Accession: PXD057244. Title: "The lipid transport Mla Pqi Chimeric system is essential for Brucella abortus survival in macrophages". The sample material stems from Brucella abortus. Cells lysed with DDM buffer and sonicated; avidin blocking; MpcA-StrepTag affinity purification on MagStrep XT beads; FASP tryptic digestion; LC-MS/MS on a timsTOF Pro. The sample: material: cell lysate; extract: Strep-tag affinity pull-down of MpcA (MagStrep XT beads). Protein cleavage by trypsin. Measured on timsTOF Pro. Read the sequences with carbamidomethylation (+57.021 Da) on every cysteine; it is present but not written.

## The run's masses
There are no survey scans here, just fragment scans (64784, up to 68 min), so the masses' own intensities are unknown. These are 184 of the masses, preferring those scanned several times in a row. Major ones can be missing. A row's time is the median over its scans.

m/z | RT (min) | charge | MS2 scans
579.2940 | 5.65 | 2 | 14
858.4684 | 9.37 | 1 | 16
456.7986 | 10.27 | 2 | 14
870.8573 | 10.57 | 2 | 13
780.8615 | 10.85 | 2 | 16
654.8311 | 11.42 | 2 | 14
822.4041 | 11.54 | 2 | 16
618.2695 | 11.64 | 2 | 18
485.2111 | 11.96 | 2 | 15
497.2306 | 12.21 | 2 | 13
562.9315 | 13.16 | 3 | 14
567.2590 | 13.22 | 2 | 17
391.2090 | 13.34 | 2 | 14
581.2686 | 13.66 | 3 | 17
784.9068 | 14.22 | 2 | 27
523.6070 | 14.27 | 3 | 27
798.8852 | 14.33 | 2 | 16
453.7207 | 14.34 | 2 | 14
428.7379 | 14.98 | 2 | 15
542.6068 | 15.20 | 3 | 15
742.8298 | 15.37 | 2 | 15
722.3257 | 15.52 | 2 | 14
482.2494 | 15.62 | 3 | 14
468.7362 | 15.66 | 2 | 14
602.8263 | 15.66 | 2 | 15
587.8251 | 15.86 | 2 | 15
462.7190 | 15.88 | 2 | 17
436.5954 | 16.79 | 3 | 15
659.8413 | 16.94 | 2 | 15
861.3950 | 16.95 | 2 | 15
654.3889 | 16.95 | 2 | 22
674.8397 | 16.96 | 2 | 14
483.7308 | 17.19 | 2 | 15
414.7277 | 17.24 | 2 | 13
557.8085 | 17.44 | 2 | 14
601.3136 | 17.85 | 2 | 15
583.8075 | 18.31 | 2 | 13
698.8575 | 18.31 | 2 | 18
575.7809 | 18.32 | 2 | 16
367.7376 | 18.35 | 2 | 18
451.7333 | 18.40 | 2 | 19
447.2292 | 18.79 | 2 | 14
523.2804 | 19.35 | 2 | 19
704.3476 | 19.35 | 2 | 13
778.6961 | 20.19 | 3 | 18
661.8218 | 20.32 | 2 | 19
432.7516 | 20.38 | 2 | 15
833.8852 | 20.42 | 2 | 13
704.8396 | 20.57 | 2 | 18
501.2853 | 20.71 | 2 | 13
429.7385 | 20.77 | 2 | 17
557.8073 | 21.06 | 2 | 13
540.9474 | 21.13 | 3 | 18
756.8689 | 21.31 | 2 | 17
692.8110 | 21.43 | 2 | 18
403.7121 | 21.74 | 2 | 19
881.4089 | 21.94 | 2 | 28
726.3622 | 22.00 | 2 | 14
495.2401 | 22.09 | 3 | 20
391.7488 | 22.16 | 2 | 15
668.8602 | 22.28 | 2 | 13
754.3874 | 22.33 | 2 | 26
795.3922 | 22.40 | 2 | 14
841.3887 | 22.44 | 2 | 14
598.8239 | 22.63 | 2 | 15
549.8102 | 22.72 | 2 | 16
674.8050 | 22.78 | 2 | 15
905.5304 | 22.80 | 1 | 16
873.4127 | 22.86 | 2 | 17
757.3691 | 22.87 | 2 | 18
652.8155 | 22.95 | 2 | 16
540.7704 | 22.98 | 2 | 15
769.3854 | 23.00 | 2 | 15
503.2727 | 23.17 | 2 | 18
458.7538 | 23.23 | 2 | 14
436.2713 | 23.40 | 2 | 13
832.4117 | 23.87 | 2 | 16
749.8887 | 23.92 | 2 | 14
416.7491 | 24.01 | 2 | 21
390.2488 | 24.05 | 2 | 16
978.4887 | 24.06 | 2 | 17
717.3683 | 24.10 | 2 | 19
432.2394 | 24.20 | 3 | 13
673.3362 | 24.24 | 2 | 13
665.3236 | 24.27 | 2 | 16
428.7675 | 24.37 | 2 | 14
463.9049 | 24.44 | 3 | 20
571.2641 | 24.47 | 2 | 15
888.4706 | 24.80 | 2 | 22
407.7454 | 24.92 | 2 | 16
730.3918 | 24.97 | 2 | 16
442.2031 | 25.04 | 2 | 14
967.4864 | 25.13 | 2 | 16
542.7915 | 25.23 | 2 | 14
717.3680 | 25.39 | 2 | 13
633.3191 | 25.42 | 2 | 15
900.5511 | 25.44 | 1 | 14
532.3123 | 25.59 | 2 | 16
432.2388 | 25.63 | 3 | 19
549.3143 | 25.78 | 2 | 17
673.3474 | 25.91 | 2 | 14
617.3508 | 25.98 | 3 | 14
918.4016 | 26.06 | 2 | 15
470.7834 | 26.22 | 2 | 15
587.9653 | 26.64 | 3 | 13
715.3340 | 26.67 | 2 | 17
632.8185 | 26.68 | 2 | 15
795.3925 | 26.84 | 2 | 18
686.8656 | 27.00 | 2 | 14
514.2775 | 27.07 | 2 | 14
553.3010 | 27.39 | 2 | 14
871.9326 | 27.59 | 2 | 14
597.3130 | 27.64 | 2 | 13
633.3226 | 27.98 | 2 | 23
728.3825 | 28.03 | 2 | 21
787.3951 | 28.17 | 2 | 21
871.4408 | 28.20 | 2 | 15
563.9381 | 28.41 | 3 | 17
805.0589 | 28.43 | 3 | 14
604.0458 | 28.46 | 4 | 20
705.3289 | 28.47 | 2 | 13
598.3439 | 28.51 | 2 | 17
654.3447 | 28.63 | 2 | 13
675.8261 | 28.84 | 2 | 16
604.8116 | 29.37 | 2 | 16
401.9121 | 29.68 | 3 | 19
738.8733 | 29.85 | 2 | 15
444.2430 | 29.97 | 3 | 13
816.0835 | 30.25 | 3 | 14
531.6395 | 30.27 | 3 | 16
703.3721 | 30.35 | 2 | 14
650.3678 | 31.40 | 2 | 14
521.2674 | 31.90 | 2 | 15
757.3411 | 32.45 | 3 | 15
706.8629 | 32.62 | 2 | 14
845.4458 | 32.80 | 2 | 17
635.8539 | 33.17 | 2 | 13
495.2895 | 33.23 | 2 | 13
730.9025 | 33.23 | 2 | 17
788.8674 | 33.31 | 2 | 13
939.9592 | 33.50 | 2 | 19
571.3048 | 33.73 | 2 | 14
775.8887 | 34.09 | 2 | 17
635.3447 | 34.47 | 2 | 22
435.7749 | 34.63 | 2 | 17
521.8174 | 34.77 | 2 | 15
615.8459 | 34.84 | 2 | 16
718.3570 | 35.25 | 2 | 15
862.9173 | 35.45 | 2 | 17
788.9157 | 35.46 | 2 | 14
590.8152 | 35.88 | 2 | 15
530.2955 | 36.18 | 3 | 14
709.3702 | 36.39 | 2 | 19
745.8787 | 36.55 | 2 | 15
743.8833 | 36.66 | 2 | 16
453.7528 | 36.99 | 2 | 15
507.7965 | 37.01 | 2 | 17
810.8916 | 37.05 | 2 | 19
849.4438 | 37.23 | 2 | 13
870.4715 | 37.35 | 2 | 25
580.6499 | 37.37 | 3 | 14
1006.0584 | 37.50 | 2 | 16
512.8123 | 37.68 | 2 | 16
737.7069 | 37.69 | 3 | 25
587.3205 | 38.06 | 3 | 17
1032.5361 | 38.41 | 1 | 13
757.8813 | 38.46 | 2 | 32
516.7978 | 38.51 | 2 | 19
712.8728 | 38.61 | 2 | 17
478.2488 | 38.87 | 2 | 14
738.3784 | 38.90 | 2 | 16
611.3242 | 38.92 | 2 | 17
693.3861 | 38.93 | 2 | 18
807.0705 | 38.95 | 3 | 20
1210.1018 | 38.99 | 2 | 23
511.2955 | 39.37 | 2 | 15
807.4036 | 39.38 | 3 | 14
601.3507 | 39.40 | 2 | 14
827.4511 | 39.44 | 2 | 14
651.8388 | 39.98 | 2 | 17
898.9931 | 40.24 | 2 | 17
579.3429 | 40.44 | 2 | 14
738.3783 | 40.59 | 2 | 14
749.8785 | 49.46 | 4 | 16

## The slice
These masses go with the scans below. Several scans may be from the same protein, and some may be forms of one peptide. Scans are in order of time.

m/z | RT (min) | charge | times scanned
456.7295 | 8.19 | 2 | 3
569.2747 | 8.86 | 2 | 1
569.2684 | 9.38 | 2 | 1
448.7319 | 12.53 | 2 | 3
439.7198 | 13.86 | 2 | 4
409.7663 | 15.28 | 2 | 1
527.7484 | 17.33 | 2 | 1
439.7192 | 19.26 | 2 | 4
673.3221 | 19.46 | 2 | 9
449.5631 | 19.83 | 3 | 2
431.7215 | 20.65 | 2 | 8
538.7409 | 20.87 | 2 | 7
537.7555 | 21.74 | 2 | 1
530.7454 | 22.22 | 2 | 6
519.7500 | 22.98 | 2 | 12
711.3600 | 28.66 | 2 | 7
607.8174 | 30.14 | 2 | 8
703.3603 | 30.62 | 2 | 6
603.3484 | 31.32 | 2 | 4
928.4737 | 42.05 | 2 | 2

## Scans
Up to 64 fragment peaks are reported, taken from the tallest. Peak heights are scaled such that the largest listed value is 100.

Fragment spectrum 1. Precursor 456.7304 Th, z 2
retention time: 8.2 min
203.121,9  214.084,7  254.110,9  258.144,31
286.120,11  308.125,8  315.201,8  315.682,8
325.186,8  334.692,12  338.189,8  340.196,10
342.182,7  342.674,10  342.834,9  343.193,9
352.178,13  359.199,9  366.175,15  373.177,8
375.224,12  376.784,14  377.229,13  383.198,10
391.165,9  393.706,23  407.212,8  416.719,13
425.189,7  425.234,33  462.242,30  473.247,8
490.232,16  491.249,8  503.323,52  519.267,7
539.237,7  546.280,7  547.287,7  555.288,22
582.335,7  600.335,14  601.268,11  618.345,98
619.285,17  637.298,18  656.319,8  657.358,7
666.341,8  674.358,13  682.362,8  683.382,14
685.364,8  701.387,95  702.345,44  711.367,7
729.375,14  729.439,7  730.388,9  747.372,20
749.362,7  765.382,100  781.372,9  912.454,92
Rank 1: FM[Oxidation]DKVEK
Assignment confidence: almost certain, 99%
Could also be: none found
From: DNA-directed RNA polymerase subunit beta (rpoB, Q57CP8)
Peak identities: 375.22 (y3); 503.32 (y4); 618.35 (y5); 765.38 (y6); 383.20 (y6 2+); 637.30 (b5); 258.14 (y2-H2O); 600.34 (y5-H2O); 701.39 (y6-CH4SO); 747.37 (y6-H2O); 619.29 (b5-H2O); 702.35 (b6-CH4SO); 912.45 (p); 391.17 (int(M[Oxidation]DK)); 490.23 (int(M[Oxidation]DKV))

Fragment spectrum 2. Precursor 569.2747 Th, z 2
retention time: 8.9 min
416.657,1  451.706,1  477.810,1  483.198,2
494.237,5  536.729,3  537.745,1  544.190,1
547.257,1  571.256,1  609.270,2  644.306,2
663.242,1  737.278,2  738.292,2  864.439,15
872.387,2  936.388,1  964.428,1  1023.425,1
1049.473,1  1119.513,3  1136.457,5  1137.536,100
Rank 1: ASDVRDTSMR
Assignment confidence: highly likely, 90%
Could also be: none found
From: DNA-directed RNA polymerase subunit beta (rpoB, Q57CP8)
Peak identities: 494.24 (y4); 609.27 (y5); 864.44 (y7); 644.31 (b6); 1049.47 (y9-NH3); 1137.54 (p)

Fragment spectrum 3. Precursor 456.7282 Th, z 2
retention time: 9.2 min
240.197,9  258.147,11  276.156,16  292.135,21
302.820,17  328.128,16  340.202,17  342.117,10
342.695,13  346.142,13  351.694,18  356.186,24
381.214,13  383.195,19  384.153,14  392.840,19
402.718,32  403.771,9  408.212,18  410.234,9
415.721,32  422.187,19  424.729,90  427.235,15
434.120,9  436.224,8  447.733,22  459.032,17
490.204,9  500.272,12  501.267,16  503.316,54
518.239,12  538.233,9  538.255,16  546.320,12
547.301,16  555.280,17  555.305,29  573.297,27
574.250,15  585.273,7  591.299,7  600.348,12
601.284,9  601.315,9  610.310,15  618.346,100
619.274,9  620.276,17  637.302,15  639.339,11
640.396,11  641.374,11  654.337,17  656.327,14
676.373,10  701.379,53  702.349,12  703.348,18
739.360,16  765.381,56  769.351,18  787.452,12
Same precursor as scan 1. Shared peaks include that scan's b5, y4, y5, y6 and y6 2+.
Rank 1: FM[Oxidation]DKVEK
Assignment confidence: almost certain, 99%
Could also be: none found
From: DNA-directed RNA polymerase subunit beta (rpoB, Q57CP8)
Peak identities: 276.16 (y2); 503.32 (y4); 618.35 (y5); 765.38 (y6); 383.20 (y6 2+); 538.23 (b4); 637.30 (b5); 258.15 (y2-H2O); 601.32 (y5-NH3); 701.38 (y6-CH4SO); 346.14 (b3-CH4SO); 620.28 (b5-NH3); 702.35 (b6-CH4SO); 424.73 (p-CH4SO 2+)

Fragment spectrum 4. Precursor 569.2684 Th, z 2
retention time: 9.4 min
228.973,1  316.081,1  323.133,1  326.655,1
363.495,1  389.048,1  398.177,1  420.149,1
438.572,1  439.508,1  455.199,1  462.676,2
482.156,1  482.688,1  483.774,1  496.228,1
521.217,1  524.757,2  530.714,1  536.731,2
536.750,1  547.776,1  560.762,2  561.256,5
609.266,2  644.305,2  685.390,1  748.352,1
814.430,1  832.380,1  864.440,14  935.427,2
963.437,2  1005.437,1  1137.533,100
The same precursor as scan 2. The peaks in common include that scan's b6, y5 and y7.
Rank 1: ASDVRDTSMR
Assignment confidence: almost certain, 99%
Could also be: none found
From: DNA-directed RNA polymerase subunit beta (rpoB, Q57CP8)
Peak identities: 609.27 (y5); 864.44 (y7); 644.31 (b6); 832.38 (b8); 963.44 (b9); 748.35 (y6-NH3); 524.76 (y9-H2O 2+); 935.43 (a9); 560.76 (p-NH3 2+); 1137.53 (p)

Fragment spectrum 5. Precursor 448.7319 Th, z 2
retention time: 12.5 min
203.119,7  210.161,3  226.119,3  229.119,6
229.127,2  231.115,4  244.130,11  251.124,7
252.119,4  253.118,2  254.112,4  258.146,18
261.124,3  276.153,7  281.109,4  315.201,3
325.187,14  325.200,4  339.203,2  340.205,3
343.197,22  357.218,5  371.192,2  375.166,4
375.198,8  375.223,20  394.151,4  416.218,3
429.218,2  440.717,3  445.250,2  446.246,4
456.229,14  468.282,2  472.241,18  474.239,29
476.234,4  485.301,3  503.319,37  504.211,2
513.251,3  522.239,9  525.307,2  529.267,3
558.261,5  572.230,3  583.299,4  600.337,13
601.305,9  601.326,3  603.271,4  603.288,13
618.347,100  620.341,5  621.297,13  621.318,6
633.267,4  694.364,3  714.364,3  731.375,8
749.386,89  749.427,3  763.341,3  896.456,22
Relative to scan 3, the neutral mass is about 15.99 Da lighter. The peaks in common include that scan's y2, y4 and y5. Moved by the same mass, divided by the ion's charge: that scan's b4 to 522.24, b5 to 621.30, y6 to 749.39, y6 2+ to 375.20.
Rank 1: FMDKVEK
Assignment confidence: almost certain, 99%
Could also be: none found
From: DNA-directed RNA polymerase subunit beta (rpoB, Q57CP8)
Peak identities: 276.15 (y2); 375.22 (y3); 503.32 (y4); 618.35 (y5); 749.39 (y6); 375.20 (y6 2+); 394.15 (b3); 522.24 (b4); 621.30 (b5); 258.15 (y2-H2O); 357.22 (y3-H2O); 485.30 (y4-H2O); 600.34 (y5-H2O); 601.33 (y5-NH3); 731.38 (y6-H2O); 603.29 (b5-H2O); 251.12 (a2); 896.46 (p); 229.12 (int(VE)); 244.13 (int(DK)); 343.20 (int(DKV)); 472.24 (int(DKVE)); 474.24 (int(MDKV))

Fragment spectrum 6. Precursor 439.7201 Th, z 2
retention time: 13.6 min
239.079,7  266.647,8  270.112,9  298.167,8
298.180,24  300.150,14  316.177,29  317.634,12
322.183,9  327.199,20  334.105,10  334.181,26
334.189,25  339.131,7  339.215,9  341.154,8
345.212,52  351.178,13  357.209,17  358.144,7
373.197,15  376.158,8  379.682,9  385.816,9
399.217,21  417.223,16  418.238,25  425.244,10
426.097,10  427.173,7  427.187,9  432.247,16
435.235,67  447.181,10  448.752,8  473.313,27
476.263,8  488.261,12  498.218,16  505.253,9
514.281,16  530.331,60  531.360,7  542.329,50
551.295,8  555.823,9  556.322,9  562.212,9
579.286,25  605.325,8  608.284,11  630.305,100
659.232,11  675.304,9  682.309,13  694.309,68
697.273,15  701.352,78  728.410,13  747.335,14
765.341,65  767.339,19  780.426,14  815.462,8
Rank 1: LADM[Oxidation]IDGK
Assignment confidence: almost certain, 99%
Could also be: none found
From: DNA-directed RNA polymerase subunit beta (rpoB, Q57CP8)
Peak identities: 432.25 (y4); 579.29 (y5); 694.31 (y6); 765.34 (y7); 300.15 (b3); 675.30 (b6); 701.35 (y7-CH4SO); 747.34 (y7-H2O)

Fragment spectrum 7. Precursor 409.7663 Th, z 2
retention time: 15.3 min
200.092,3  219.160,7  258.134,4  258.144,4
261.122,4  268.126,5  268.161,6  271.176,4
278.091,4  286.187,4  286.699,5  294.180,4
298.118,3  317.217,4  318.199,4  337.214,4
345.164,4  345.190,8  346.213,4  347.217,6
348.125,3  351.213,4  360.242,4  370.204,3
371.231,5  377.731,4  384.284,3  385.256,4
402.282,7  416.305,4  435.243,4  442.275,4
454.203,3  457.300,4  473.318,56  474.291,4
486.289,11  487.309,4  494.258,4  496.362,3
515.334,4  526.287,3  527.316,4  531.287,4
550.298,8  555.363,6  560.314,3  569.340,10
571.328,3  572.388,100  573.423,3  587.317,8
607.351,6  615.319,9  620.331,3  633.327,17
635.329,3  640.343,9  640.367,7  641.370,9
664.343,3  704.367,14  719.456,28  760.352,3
Rank 1: VFVAVKR
Assignment confidence: highly likely, 95%
Could also be: none found
From: DNA-directed RNA polymerase subunit beta (rpoB, Q57CP8)
Peak identities: 402.28 (y3); 473.32 (y4); 572.39 (y5); 286.70 (y5 2+); 719.46 (y6); 346.21 (b3); 286.19 (y2-NH3); 385.26 (y3-NH3); 555.36 (y5-NH3)

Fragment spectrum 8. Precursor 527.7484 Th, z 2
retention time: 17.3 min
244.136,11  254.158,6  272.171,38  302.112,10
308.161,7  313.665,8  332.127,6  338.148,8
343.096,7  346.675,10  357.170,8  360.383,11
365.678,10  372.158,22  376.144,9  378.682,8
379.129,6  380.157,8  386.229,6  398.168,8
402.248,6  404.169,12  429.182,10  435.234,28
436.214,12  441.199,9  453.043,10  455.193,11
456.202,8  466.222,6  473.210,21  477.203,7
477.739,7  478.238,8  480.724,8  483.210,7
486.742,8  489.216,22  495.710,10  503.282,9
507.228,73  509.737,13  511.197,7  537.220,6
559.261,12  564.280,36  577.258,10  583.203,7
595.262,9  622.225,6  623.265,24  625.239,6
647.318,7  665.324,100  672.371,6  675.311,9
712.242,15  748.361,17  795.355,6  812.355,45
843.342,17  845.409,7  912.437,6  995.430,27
Rank 1: ELM[Oxidation]TEYPR
Assignment confidence: almost certain, 99%
Could also be: none found
From: DNA-directed RNA polymerase subunit beta (rpoB, Q57CP8)
Peak identities: 272.17 (y2); 435.23 (y3); 564.28 (y4); 665.32 (y5); 812.36 (y6); 647.32 (y5-H2O); 748.36 (y6-CH4SO); 398.17 (y6-NH3 2+); 372.16 (b3-H2O); 473.21 (b4-H2O)

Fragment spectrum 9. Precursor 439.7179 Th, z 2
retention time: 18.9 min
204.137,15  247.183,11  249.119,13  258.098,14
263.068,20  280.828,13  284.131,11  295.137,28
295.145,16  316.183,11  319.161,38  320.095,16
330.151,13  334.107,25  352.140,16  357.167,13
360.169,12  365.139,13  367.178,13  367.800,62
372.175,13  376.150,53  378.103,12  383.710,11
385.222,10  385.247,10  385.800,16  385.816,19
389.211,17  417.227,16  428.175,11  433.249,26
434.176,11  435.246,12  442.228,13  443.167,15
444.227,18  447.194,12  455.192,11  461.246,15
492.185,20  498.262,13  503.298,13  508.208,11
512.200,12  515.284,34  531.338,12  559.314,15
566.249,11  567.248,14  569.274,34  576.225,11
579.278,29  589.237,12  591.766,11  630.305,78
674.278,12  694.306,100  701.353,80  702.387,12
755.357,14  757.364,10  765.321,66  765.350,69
Same precursor as scan 6, but 5 min later. Shared peaks include that scan's y5, y6 and y7.
Rank 1: LADM[Oxidation]IDGK
Assignment confidence: almost certain, 99%
Could also be: none found
From: DNA-directed RNA polymerase subunit beta (rpoB, Q57CP8)
Peak identities: 204.14 (y2); 319.16 (y3); 579.28 (y5); 694.31 (y6); 765.35 (y7); 447.19 (b4); 515.28 (y5-CH4SO); 701.35 (y7-CH4SO)

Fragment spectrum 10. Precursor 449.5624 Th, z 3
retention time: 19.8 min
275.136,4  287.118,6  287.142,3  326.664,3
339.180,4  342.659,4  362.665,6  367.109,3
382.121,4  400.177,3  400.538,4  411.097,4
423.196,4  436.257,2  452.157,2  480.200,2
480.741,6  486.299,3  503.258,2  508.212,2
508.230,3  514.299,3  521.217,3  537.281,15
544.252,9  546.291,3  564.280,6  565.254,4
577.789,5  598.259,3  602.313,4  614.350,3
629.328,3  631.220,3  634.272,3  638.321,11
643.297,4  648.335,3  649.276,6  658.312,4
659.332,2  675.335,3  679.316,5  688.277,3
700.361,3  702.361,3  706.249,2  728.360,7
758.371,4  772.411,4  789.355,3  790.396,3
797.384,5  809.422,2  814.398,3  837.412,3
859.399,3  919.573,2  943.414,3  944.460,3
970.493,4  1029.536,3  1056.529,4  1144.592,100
Rank 1: AMAIEREEIER
Assignment confidence: almost certain, 99%
Could also be: none found
From: DNA-directed RNA polymerase subunit beta (rpoB, Q57CP8)
Peak identities: 546.29 (y4); 675.34 (y5); 480.74 (y7 2+); 537.28 (y8 2+); 1144.59 (y9); 638.32 (y10 2+); 658.31 (y5-NH3); 814.40 (y6-NH3); 1056.53 (y8-NH3); 564.28 (y9-NH3 2+); 629.33 (y10-H2O 2+); 577.79 (b10-H2O 2+)

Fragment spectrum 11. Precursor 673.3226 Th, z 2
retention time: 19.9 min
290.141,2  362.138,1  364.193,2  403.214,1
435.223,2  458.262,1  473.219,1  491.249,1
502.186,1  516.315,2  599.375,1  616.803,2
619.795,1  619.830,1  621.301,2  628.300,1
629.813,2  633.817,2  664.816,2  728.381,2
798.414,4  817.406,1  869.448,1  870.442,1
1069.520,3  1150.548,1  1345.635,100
Rank 1: DRDDEQAILDR
Assignment confidence: highly likely, 90%
Could also be: none found
From: DNA-directed RNA polymerase subunit beta (rpoB, Q57CP8)
Peak identities: 290.14 (y2); 516.32 (y4); 502.19 (b4); 664.82 (p-NH3 2+); 1345.64 (p)

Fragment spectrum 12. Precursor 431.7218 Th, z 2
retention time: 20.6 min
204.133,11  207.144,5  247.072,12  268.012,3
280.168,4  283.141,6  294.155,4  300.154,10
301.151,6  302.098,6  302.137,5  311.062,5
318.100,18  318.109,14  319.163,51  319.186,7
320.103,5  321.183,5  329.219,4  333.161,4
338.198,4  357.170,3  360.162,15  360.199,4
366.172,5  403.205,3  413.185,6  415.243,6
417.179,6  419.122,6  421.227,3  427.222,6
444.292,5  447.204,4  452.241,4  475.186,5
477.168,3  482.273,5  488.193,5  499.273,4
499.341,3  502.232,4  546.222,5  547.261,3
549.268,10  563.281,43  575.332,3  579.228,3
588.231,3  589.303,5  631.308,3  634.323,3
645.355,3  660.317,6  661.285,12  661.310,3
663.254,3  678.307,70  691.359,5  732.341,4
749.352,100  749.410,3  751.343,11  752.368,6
Relative to scan 9, this peptide measures about 15.99 Da lighter. Recurring here: scan 9's y2 and y3. Moved by the same mass: that scan's y5 to 563.28, y6 to 678.31, y7 to 749.35.
Rank 1: LADMIDGK
Assignment confidence: almost certain, 99%
Could also be: none found
From: DNA-directed RNA polymerase subunit beta (rpoB, Q57CP8)
Peak identities: 204.13 (y2); 319.16 (y3); 563.28 (y5); 678.31 (y6); 749.35 (y7); 300.15 (b3); 301.15 (y3-H2O); 302.14 (y3-NH3); 661.29 (y6-NH3); 366.17 (y7-H2O 2+); 413.19 (b4-H2O); 247.07 (int(DM)); 318.11 (int(ADM)); 417.18 (int(MIDG)); 475.19 (int(DMID))

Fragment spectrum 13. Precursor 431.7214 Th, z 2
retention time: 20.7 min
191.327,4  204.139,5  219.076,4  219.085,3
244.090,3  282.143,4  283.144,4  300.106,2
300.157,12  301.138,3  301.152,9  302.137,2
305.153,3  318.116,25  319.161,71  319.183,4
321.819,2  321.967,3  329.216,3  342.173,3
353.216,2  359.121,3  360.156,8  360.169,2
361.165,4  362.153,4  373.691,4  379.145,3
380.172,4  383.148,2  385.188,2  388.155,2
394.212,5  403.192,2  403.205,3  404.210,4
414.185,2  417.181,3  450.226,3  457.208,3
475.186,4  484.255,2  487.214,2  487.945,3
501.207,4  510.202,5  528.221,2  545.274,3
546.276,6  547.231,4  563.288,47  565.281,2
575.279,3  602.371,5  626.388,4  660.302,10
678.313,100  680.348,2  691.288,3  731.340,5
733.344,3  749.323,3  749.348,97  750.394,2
Same precursor as scan 12 and at about the same time. Recurring here: that scan's b3, y3, y5, y6 and y7.
Rank 1: LADMIDGK
Assignment confidence: almost certain, 99%
Could also be: none found
From: DNA-directed RNA polymerase subunit beta (rpoB, Q57CP8)
Peak identities: 319.16 (y3); 563.29 (y5); 282.14 (y5 2+); 678.31 (y6); 749.35 (y7); 300.16 (b3); 301.15 (y3-H2O); 302.14 (y3-NH3); 545.27 (y5-H2O); 660.30 (y6-H2O); 731.34 (y7-H2O); 360.16 (int(DMI)); 417.18 (int(MIDG)); 475.19 (int(DMID))

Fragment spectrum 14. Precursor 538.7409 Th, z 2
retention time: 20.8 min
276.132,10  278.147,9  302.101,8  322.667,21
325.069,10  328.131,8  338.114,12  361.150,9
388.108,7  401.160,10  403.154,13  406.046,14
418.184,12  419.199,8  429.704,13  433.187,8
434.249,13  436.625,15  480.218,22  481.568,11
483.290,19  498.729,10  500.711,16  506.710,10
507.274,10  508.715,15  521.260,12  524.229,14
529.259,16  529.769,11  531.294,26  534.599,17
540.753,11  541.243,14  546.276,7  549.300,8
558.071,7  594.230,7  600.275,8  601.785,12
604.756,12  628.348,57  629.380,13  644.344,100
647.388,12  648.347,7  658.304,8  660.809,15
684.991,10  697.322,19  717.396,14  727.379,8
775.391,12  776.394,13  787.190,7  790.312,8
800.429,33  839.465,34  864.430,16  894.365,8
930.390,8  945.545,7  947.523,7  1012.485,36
Rank 1: GDEM[Oxidation]PPGVMK
Assignment confidence: highly likely, 85%
Could also be: GDEMPPGVM[Oxidation]K (less likely, 5%)
The site of the modification is ambiguous.
From: DNA-directed RNA polymerase subunit beta (rpoB, Q57CP8)
Peak identities (first sequence): 434.25 (y4); 531.29 (y5); 628.35 (y6); 775.39 (y7); 302.10 (b3); 930.39 (b9)

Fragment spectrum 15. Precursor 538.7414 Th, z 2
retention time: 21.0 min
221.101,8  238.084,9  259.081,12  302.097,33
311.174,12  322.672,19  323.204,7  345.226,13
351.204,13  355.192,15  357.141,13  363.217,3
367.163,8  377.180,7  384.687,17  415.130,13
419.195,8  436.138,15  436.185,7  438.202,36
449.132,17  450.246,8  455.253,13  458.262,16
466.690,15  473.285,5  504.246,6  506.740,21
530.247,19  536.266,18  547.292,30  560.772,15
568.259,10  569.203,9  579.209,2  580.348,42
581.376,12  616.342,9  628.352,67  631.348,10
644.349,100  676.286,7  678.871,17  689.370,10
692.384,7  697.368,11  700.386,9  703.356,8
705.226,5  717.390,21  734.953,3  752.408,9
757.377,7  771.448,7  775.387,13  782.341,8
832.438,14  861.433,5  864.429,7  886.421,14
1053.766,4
Rank 1: GDEMPPGVM[Oxidation]K
Assignment confidence: highly likely, 90%
Could also be: none found
From: DNA-directed RNA polymerase subunit beta (rpoB, Q57CP8)
Peak identities: 450.25 (y4); 547.29 (y5); 644.35 (y6); 322.67 (y6 2+); 775.39 (y7); 302.10 (b3); 580.35 (y6-CH4SO); 886.42 (y8-H2O); 415.13 (b4-H2O); 506.74 (p-CH4SO 2+); 351.20 (int(PPGV))

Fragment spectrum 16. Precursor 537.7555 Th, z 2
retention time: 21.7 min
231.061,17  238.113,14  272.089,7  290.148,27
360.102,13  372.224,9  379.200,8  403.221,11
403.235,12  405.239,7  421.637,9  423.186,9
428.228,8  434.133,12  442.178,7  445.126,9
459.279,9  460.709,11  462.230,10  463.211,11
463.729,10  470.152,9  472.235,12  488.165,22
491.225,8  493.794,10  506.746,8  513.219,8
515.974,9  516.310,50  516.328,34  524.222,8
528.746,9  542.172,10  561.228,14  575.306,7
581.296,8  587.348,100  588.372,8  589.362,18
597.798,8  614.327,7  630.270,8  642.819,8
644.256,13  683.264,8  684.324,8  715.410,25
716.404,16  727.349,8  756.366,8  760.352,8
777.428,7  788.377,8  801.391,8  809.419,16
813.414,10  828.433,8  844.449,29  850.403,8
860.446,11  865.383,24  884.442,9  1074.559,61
Rank 1: DDEQAILDR
Assignment confidence: almost certain, 99%
Could also be: none found
From: DNA-directed RNA polymerase subunit beta (rpoB, Q57CP8)
Peak identities: 290.15 (y2); 403.24 (y3); 516.31 (y4); 587.35 (y5); 715.41 (y6); 844.45 (y7); 231.06 (b2); 360.10 (b3); 488.17 (b4); 470.15 (b4-H2O); 542.17 (b5-NH3); 528.75 (p-H2O 2+)

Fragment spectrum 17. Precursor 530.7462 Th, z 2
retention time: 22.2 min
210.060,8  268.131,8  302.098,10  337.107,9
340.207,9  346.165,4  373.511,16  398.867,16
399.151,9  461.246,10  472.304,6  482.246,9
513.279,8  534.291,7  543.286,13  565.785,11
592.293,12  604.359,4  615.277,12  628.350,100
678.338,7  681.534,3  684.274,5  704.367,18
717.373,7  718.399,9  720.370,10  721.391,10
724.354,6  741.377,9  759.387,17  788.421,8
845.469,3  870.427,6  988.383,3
Relative to scan 14, the neutral mass is about 15.99 Da lighter. Recurring here: scan 14's b3 and y6. Shifted by that mass: that scan's y7 to 759.39.
Rank 1: GDEMPPGVMK
Assignment confidence: highly likely, 90%
Could also be: none found
From: DNA-directed RNA polymerase subunit beta (rpoB, Q57CP8)
Peak identities: 628.35 (y6); 759.39 (y7); 302.10 (b3); 684.27 (b7); 870.43 (y8-H2O); 482.25 (int(PPGVM))

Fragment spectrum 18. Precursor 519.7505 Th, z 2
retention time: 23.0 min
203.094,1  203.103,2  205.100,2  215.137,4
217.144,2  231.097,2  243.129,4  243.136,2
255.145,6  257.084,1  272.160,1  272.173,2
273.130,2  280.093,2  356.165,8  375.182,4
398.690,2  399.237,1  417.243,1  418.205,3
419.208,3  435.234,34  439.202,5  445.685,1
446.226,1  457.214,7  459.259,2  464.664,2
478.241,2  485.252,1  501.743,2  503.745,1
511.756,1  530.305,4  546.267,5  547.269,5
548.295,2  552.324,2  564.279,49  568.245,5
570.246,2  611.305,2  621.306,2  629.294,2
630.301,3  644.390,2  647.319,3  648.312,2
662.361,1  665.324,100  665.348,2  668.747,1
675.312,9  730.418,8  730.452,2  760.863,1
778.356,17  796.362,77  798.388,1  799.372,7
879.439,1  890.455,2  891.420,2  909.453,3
Compared with scan 8, the neutral mass is about 16.00 Da lighter. The peaks in common include scan 8's y2, y3, y4 and y5. Moved by the same mass: that scan's y6 to 796.36.
Rank 1: ELMTEYPR
Assignment confidence: almost certain, 99%
Could also be: none found
From: DNA-directed RNA polymerase subunit beta (rpoB, Q57CP8)
Peak identities: 272.17 (y2); 435.23 (y3); 564.28 (y4); 665.32 (y5); 796.36 (y6); 398.69 (y6 2+); 909.45 (y7); 243.14 (b2); 255.15 (y2-NH3); 418.21 (y3-NH3); 546.27 (y4-H2O); 647.32 (y5-H2O); 778.36 (y6-H2O); 446.23 (y7-H2O 2+); 356.17 (b3-H2O); 457.21 (b4-H2O); 215.14 (a2); 203.10 (int(TE-CO)); 231.10 (int(TE))

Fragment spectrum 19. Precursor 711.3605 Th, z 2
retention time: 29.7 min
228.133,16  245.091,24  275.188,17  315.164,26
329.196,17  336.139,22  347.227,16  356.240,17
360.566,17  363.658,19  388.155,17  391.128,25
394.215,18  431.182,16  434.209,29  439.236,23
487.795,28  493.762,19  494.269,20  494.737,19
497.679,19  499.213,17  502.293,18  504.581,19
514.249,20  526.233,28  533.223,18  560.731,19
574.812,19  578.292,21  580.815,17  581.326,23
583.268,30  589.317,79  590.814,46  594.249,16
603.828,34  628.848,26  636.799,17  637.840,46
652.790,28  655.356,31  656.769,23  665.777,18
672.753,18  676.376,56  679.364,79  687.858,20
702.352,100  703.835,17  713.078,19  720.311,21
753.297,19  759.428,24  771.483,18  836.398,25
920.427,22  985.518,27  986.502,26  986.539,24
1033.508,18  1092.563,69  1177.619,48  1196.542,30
Rank 1: M[Oxidation]PPGTYGTVVEVR
Assignment confidence: highly likely, 90%
Could also be: none found
From: DNA-directed RNA polymerase subunit beta (rpoB, Q57CP8)
Peak identities: 502.29 (y4); 759.43 (y7); 1177.62 (y11); 589.32 (y11 2+); 637.84 (y12 2+); 245.09 (b2); 720.31 (b7); 920.43 (b9); 628.85 (y12-H2O 2+); 702.35 (p-H2O 2+)

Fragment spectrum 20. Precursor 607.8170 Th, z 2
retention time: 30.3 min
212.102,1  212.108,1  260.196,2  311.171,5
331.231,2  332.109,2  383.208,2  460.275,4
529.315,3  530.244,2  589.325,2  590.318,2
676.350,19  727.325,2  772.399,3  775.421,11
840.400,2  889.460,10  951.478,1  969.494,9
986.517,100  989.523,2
Rank 1: DIPNVSEEALK
Assignment confidence: almost certain, 99%
Could also be: none found
From: DNA-directed RNA polymerase subunit beta (rpoB, Q57CP8)
Peak identities: 260.20 (y2); 331.23 (y3); 460.28 (y4); 589.33 (y5); 676.35 (y6); 775.42 (y7); 889.46 (y8); 986.52 (y9); 969.49 (y9-NH3); 212.10 (int(PN)); 311.17 (int(PNV))

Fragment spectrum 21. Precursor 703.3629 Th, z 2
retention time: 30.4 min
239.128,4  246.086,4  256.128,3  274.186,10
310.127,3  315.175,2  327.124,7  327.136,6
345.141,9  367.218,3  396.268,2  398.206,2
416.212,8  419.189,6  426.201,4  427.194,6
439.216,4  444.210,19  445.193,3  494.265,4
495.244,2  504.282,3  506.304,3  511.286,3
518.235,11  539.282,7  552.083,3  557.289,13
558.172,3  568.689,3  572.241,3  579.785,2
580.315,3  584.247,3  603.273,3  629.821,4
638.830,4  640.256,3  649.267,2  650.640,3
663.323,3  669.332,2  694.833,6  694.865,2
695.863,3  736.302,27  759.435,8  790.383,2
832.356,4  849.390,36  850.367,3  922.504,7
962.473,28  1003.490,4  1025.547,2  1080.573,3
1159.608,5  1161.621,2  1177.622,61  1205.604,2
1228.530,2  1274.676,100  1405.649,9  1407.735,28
Rank 1: MPPGTYGTVVEVR
Assignment confidence: almost certain, 99%
Could also be: none found
From: DNA-directed RNA polymerase subunit beta (rpoB, Q57CP8)
Peak identities: 274.19 (y2); 759.44 (y7); 922.50 (y8); 1080.57 (y10); 1177.62 (y11); 1274.68 (y12); 1003.49 (b10); 1159.61 (y11-H2O); 580.32 (y11-H2O 2+); 256.13 (int(PGT))

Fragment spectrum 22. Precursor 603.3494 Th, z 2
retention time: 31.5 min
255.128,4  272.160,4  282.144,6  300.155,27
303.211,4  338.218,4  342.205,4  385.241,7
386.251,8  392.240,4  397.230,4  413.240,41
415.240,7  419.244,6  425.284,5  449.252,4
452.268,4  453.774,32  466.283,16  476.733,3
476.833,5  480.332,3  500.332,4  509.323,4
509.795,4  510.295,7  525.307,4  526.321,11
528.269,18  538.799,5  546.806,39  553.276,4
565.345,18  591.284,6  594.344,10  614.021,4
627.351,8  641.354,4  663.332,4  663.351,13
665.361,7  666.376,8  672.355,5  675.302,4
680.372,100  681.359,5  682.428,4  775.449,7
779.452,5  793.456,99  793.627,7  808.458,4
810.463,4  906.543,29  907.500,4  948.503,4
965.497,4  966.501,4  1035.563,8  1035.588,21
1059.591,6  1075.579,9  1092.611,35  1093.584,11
Rank 1: IGELLDVYRK
Assignment confidence: almost certain, 99%
Could also be: none found
From: DNA-directed RNA polymerase subunit beta (rpoB, Q57CP8)
Peak identities: 303.21 (y2); 466.28 (y3); 565.35 (y4); 680.37 (y5); 793.46 (y6); 397.23 (y6 2+); 906.54 (y7); 453.77 (y7 2+); 1035.59 (y8); 1092.61 (y9); 546.81 (y9 2+); 300.16 (b3); 413.24 (b4); 526.32 (b5); 641.35 (b6); 1059.59 (b9); 449.25 (y3-NH3); 663.35 (y5-NH3); 775.45 (y6-H2O); 1075.58 (y9-NH3); 282.14 (b3-H2O); 272.16 (a3); 594.34 (p-H2O 2+); 342.21 (int(LLD))

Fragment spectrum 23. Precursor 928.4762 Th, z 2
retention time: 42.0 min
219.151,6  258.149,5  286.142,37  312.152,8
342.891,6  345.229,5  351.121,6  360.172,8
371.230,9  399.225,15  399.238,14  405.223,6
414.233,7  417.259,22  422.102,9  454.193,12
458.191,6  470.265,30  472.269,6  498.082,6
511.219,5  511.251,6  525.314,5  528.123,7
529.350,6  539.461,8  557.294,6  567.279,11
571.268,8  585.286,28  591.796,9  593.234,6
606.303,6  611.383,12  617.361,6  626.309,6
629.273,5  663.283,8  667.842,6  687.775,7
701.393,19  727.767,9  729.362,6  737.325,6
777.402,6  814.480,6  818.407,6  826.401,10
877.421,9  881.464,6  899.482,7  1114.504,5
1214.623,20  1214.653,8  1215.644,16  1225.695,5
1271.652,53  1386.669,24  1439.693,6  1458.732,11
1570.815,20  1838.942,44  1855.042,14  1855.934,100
Rank 1: GDIIADGPSTDLGDLALGR
Assignment confidence: almost certain, 99%
Could also be: none found
From: DNA-directed RNA polymerase subunit beta (rpoB, Q57CP8)
Peak identities: 345.23 (y3); 529.35 (y5); 701.39 (y7); 814.48 (y8); 1214.62 (y12); 1271.65 (y13); 1386.67 (y14); 729.36 (y15 2+); 1570.82 (y16); 286.14 (b3); 399.23 (b4); 470.27 (b5); 585.29 (b6); 826.40 (b9); 399.24 (y4-NH3); 1439.69 (y15-H2O); 777.40 (y16-NH3 2+); 567.28 (b6-H2O); 258.15 (a3); 371.23 (a4); 557.29 (a6); 1855.93 (p)

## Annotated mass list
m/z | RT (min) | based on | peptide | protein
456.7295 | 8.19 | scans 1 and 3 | FM[Oxidation]DKVEK | rpoB
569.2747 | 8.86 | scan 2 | ASDVRDTSMR | rpoB
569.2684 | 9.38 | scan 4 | ASDVRDTSMR | rpoB
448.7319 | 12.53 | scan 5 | FMDKVEK | rpoB
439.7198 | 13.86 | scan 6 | LADM[Oxidation]IDGK | rpoB
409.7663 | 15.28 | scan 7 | VFVAVKR | rpoB
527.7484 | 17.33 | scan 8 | ELM[Oxidation]TEYPR | rpoB
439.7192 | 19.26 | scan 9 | LADM[Oxidation]IDGK | rpoB
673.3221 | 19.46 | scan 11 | DRDDEQAILDR | rpoB
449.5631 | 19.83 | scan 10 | AMAIEREEIER | rpoB
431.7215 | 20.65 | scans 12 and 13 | LADMIDGK | rpoB
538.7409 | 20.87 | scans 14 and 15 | GDEMPPGVM[Oxidation]K | rpoB
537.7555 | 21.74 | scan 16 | DDEQAILDR | rpoB
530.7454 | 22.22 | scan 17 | GDEMPPGVMK | rpoB
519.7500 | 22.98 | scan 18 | ELMTEYPR | rpoB
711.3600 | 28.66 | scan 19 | M[Oxidation]PPGTYGTVVEVR | rpoB
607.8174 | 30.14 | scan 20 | DIPNVSEEALK | rpoB
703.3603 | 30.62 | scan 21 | MPPGTYGTVVEVR | rpoB
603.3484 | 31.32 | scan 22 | IGELLDVYRK | rpoB
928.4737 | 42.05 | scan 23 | GDIIADGPSTDLGDLALGR | rpoB

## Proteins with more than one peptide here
- Scans 1, 2, 3, 4, 5, 6, 7, 8, 9, 10, 11, 12, 13, 14, 15, 16, 17, 18, 19, 20, 21, 22 and 23: 13 peptides of DNA-directed RNA polymerase subunit beta (rpoB, Q57CP8). These scans cover residues 789-807, 862-872, 919-941, 954-964, 968-978, 984-991, 1009-1016, 1051-1057, 1061-1070, 1074-1080 and 1150-1159 of its 1377 residues.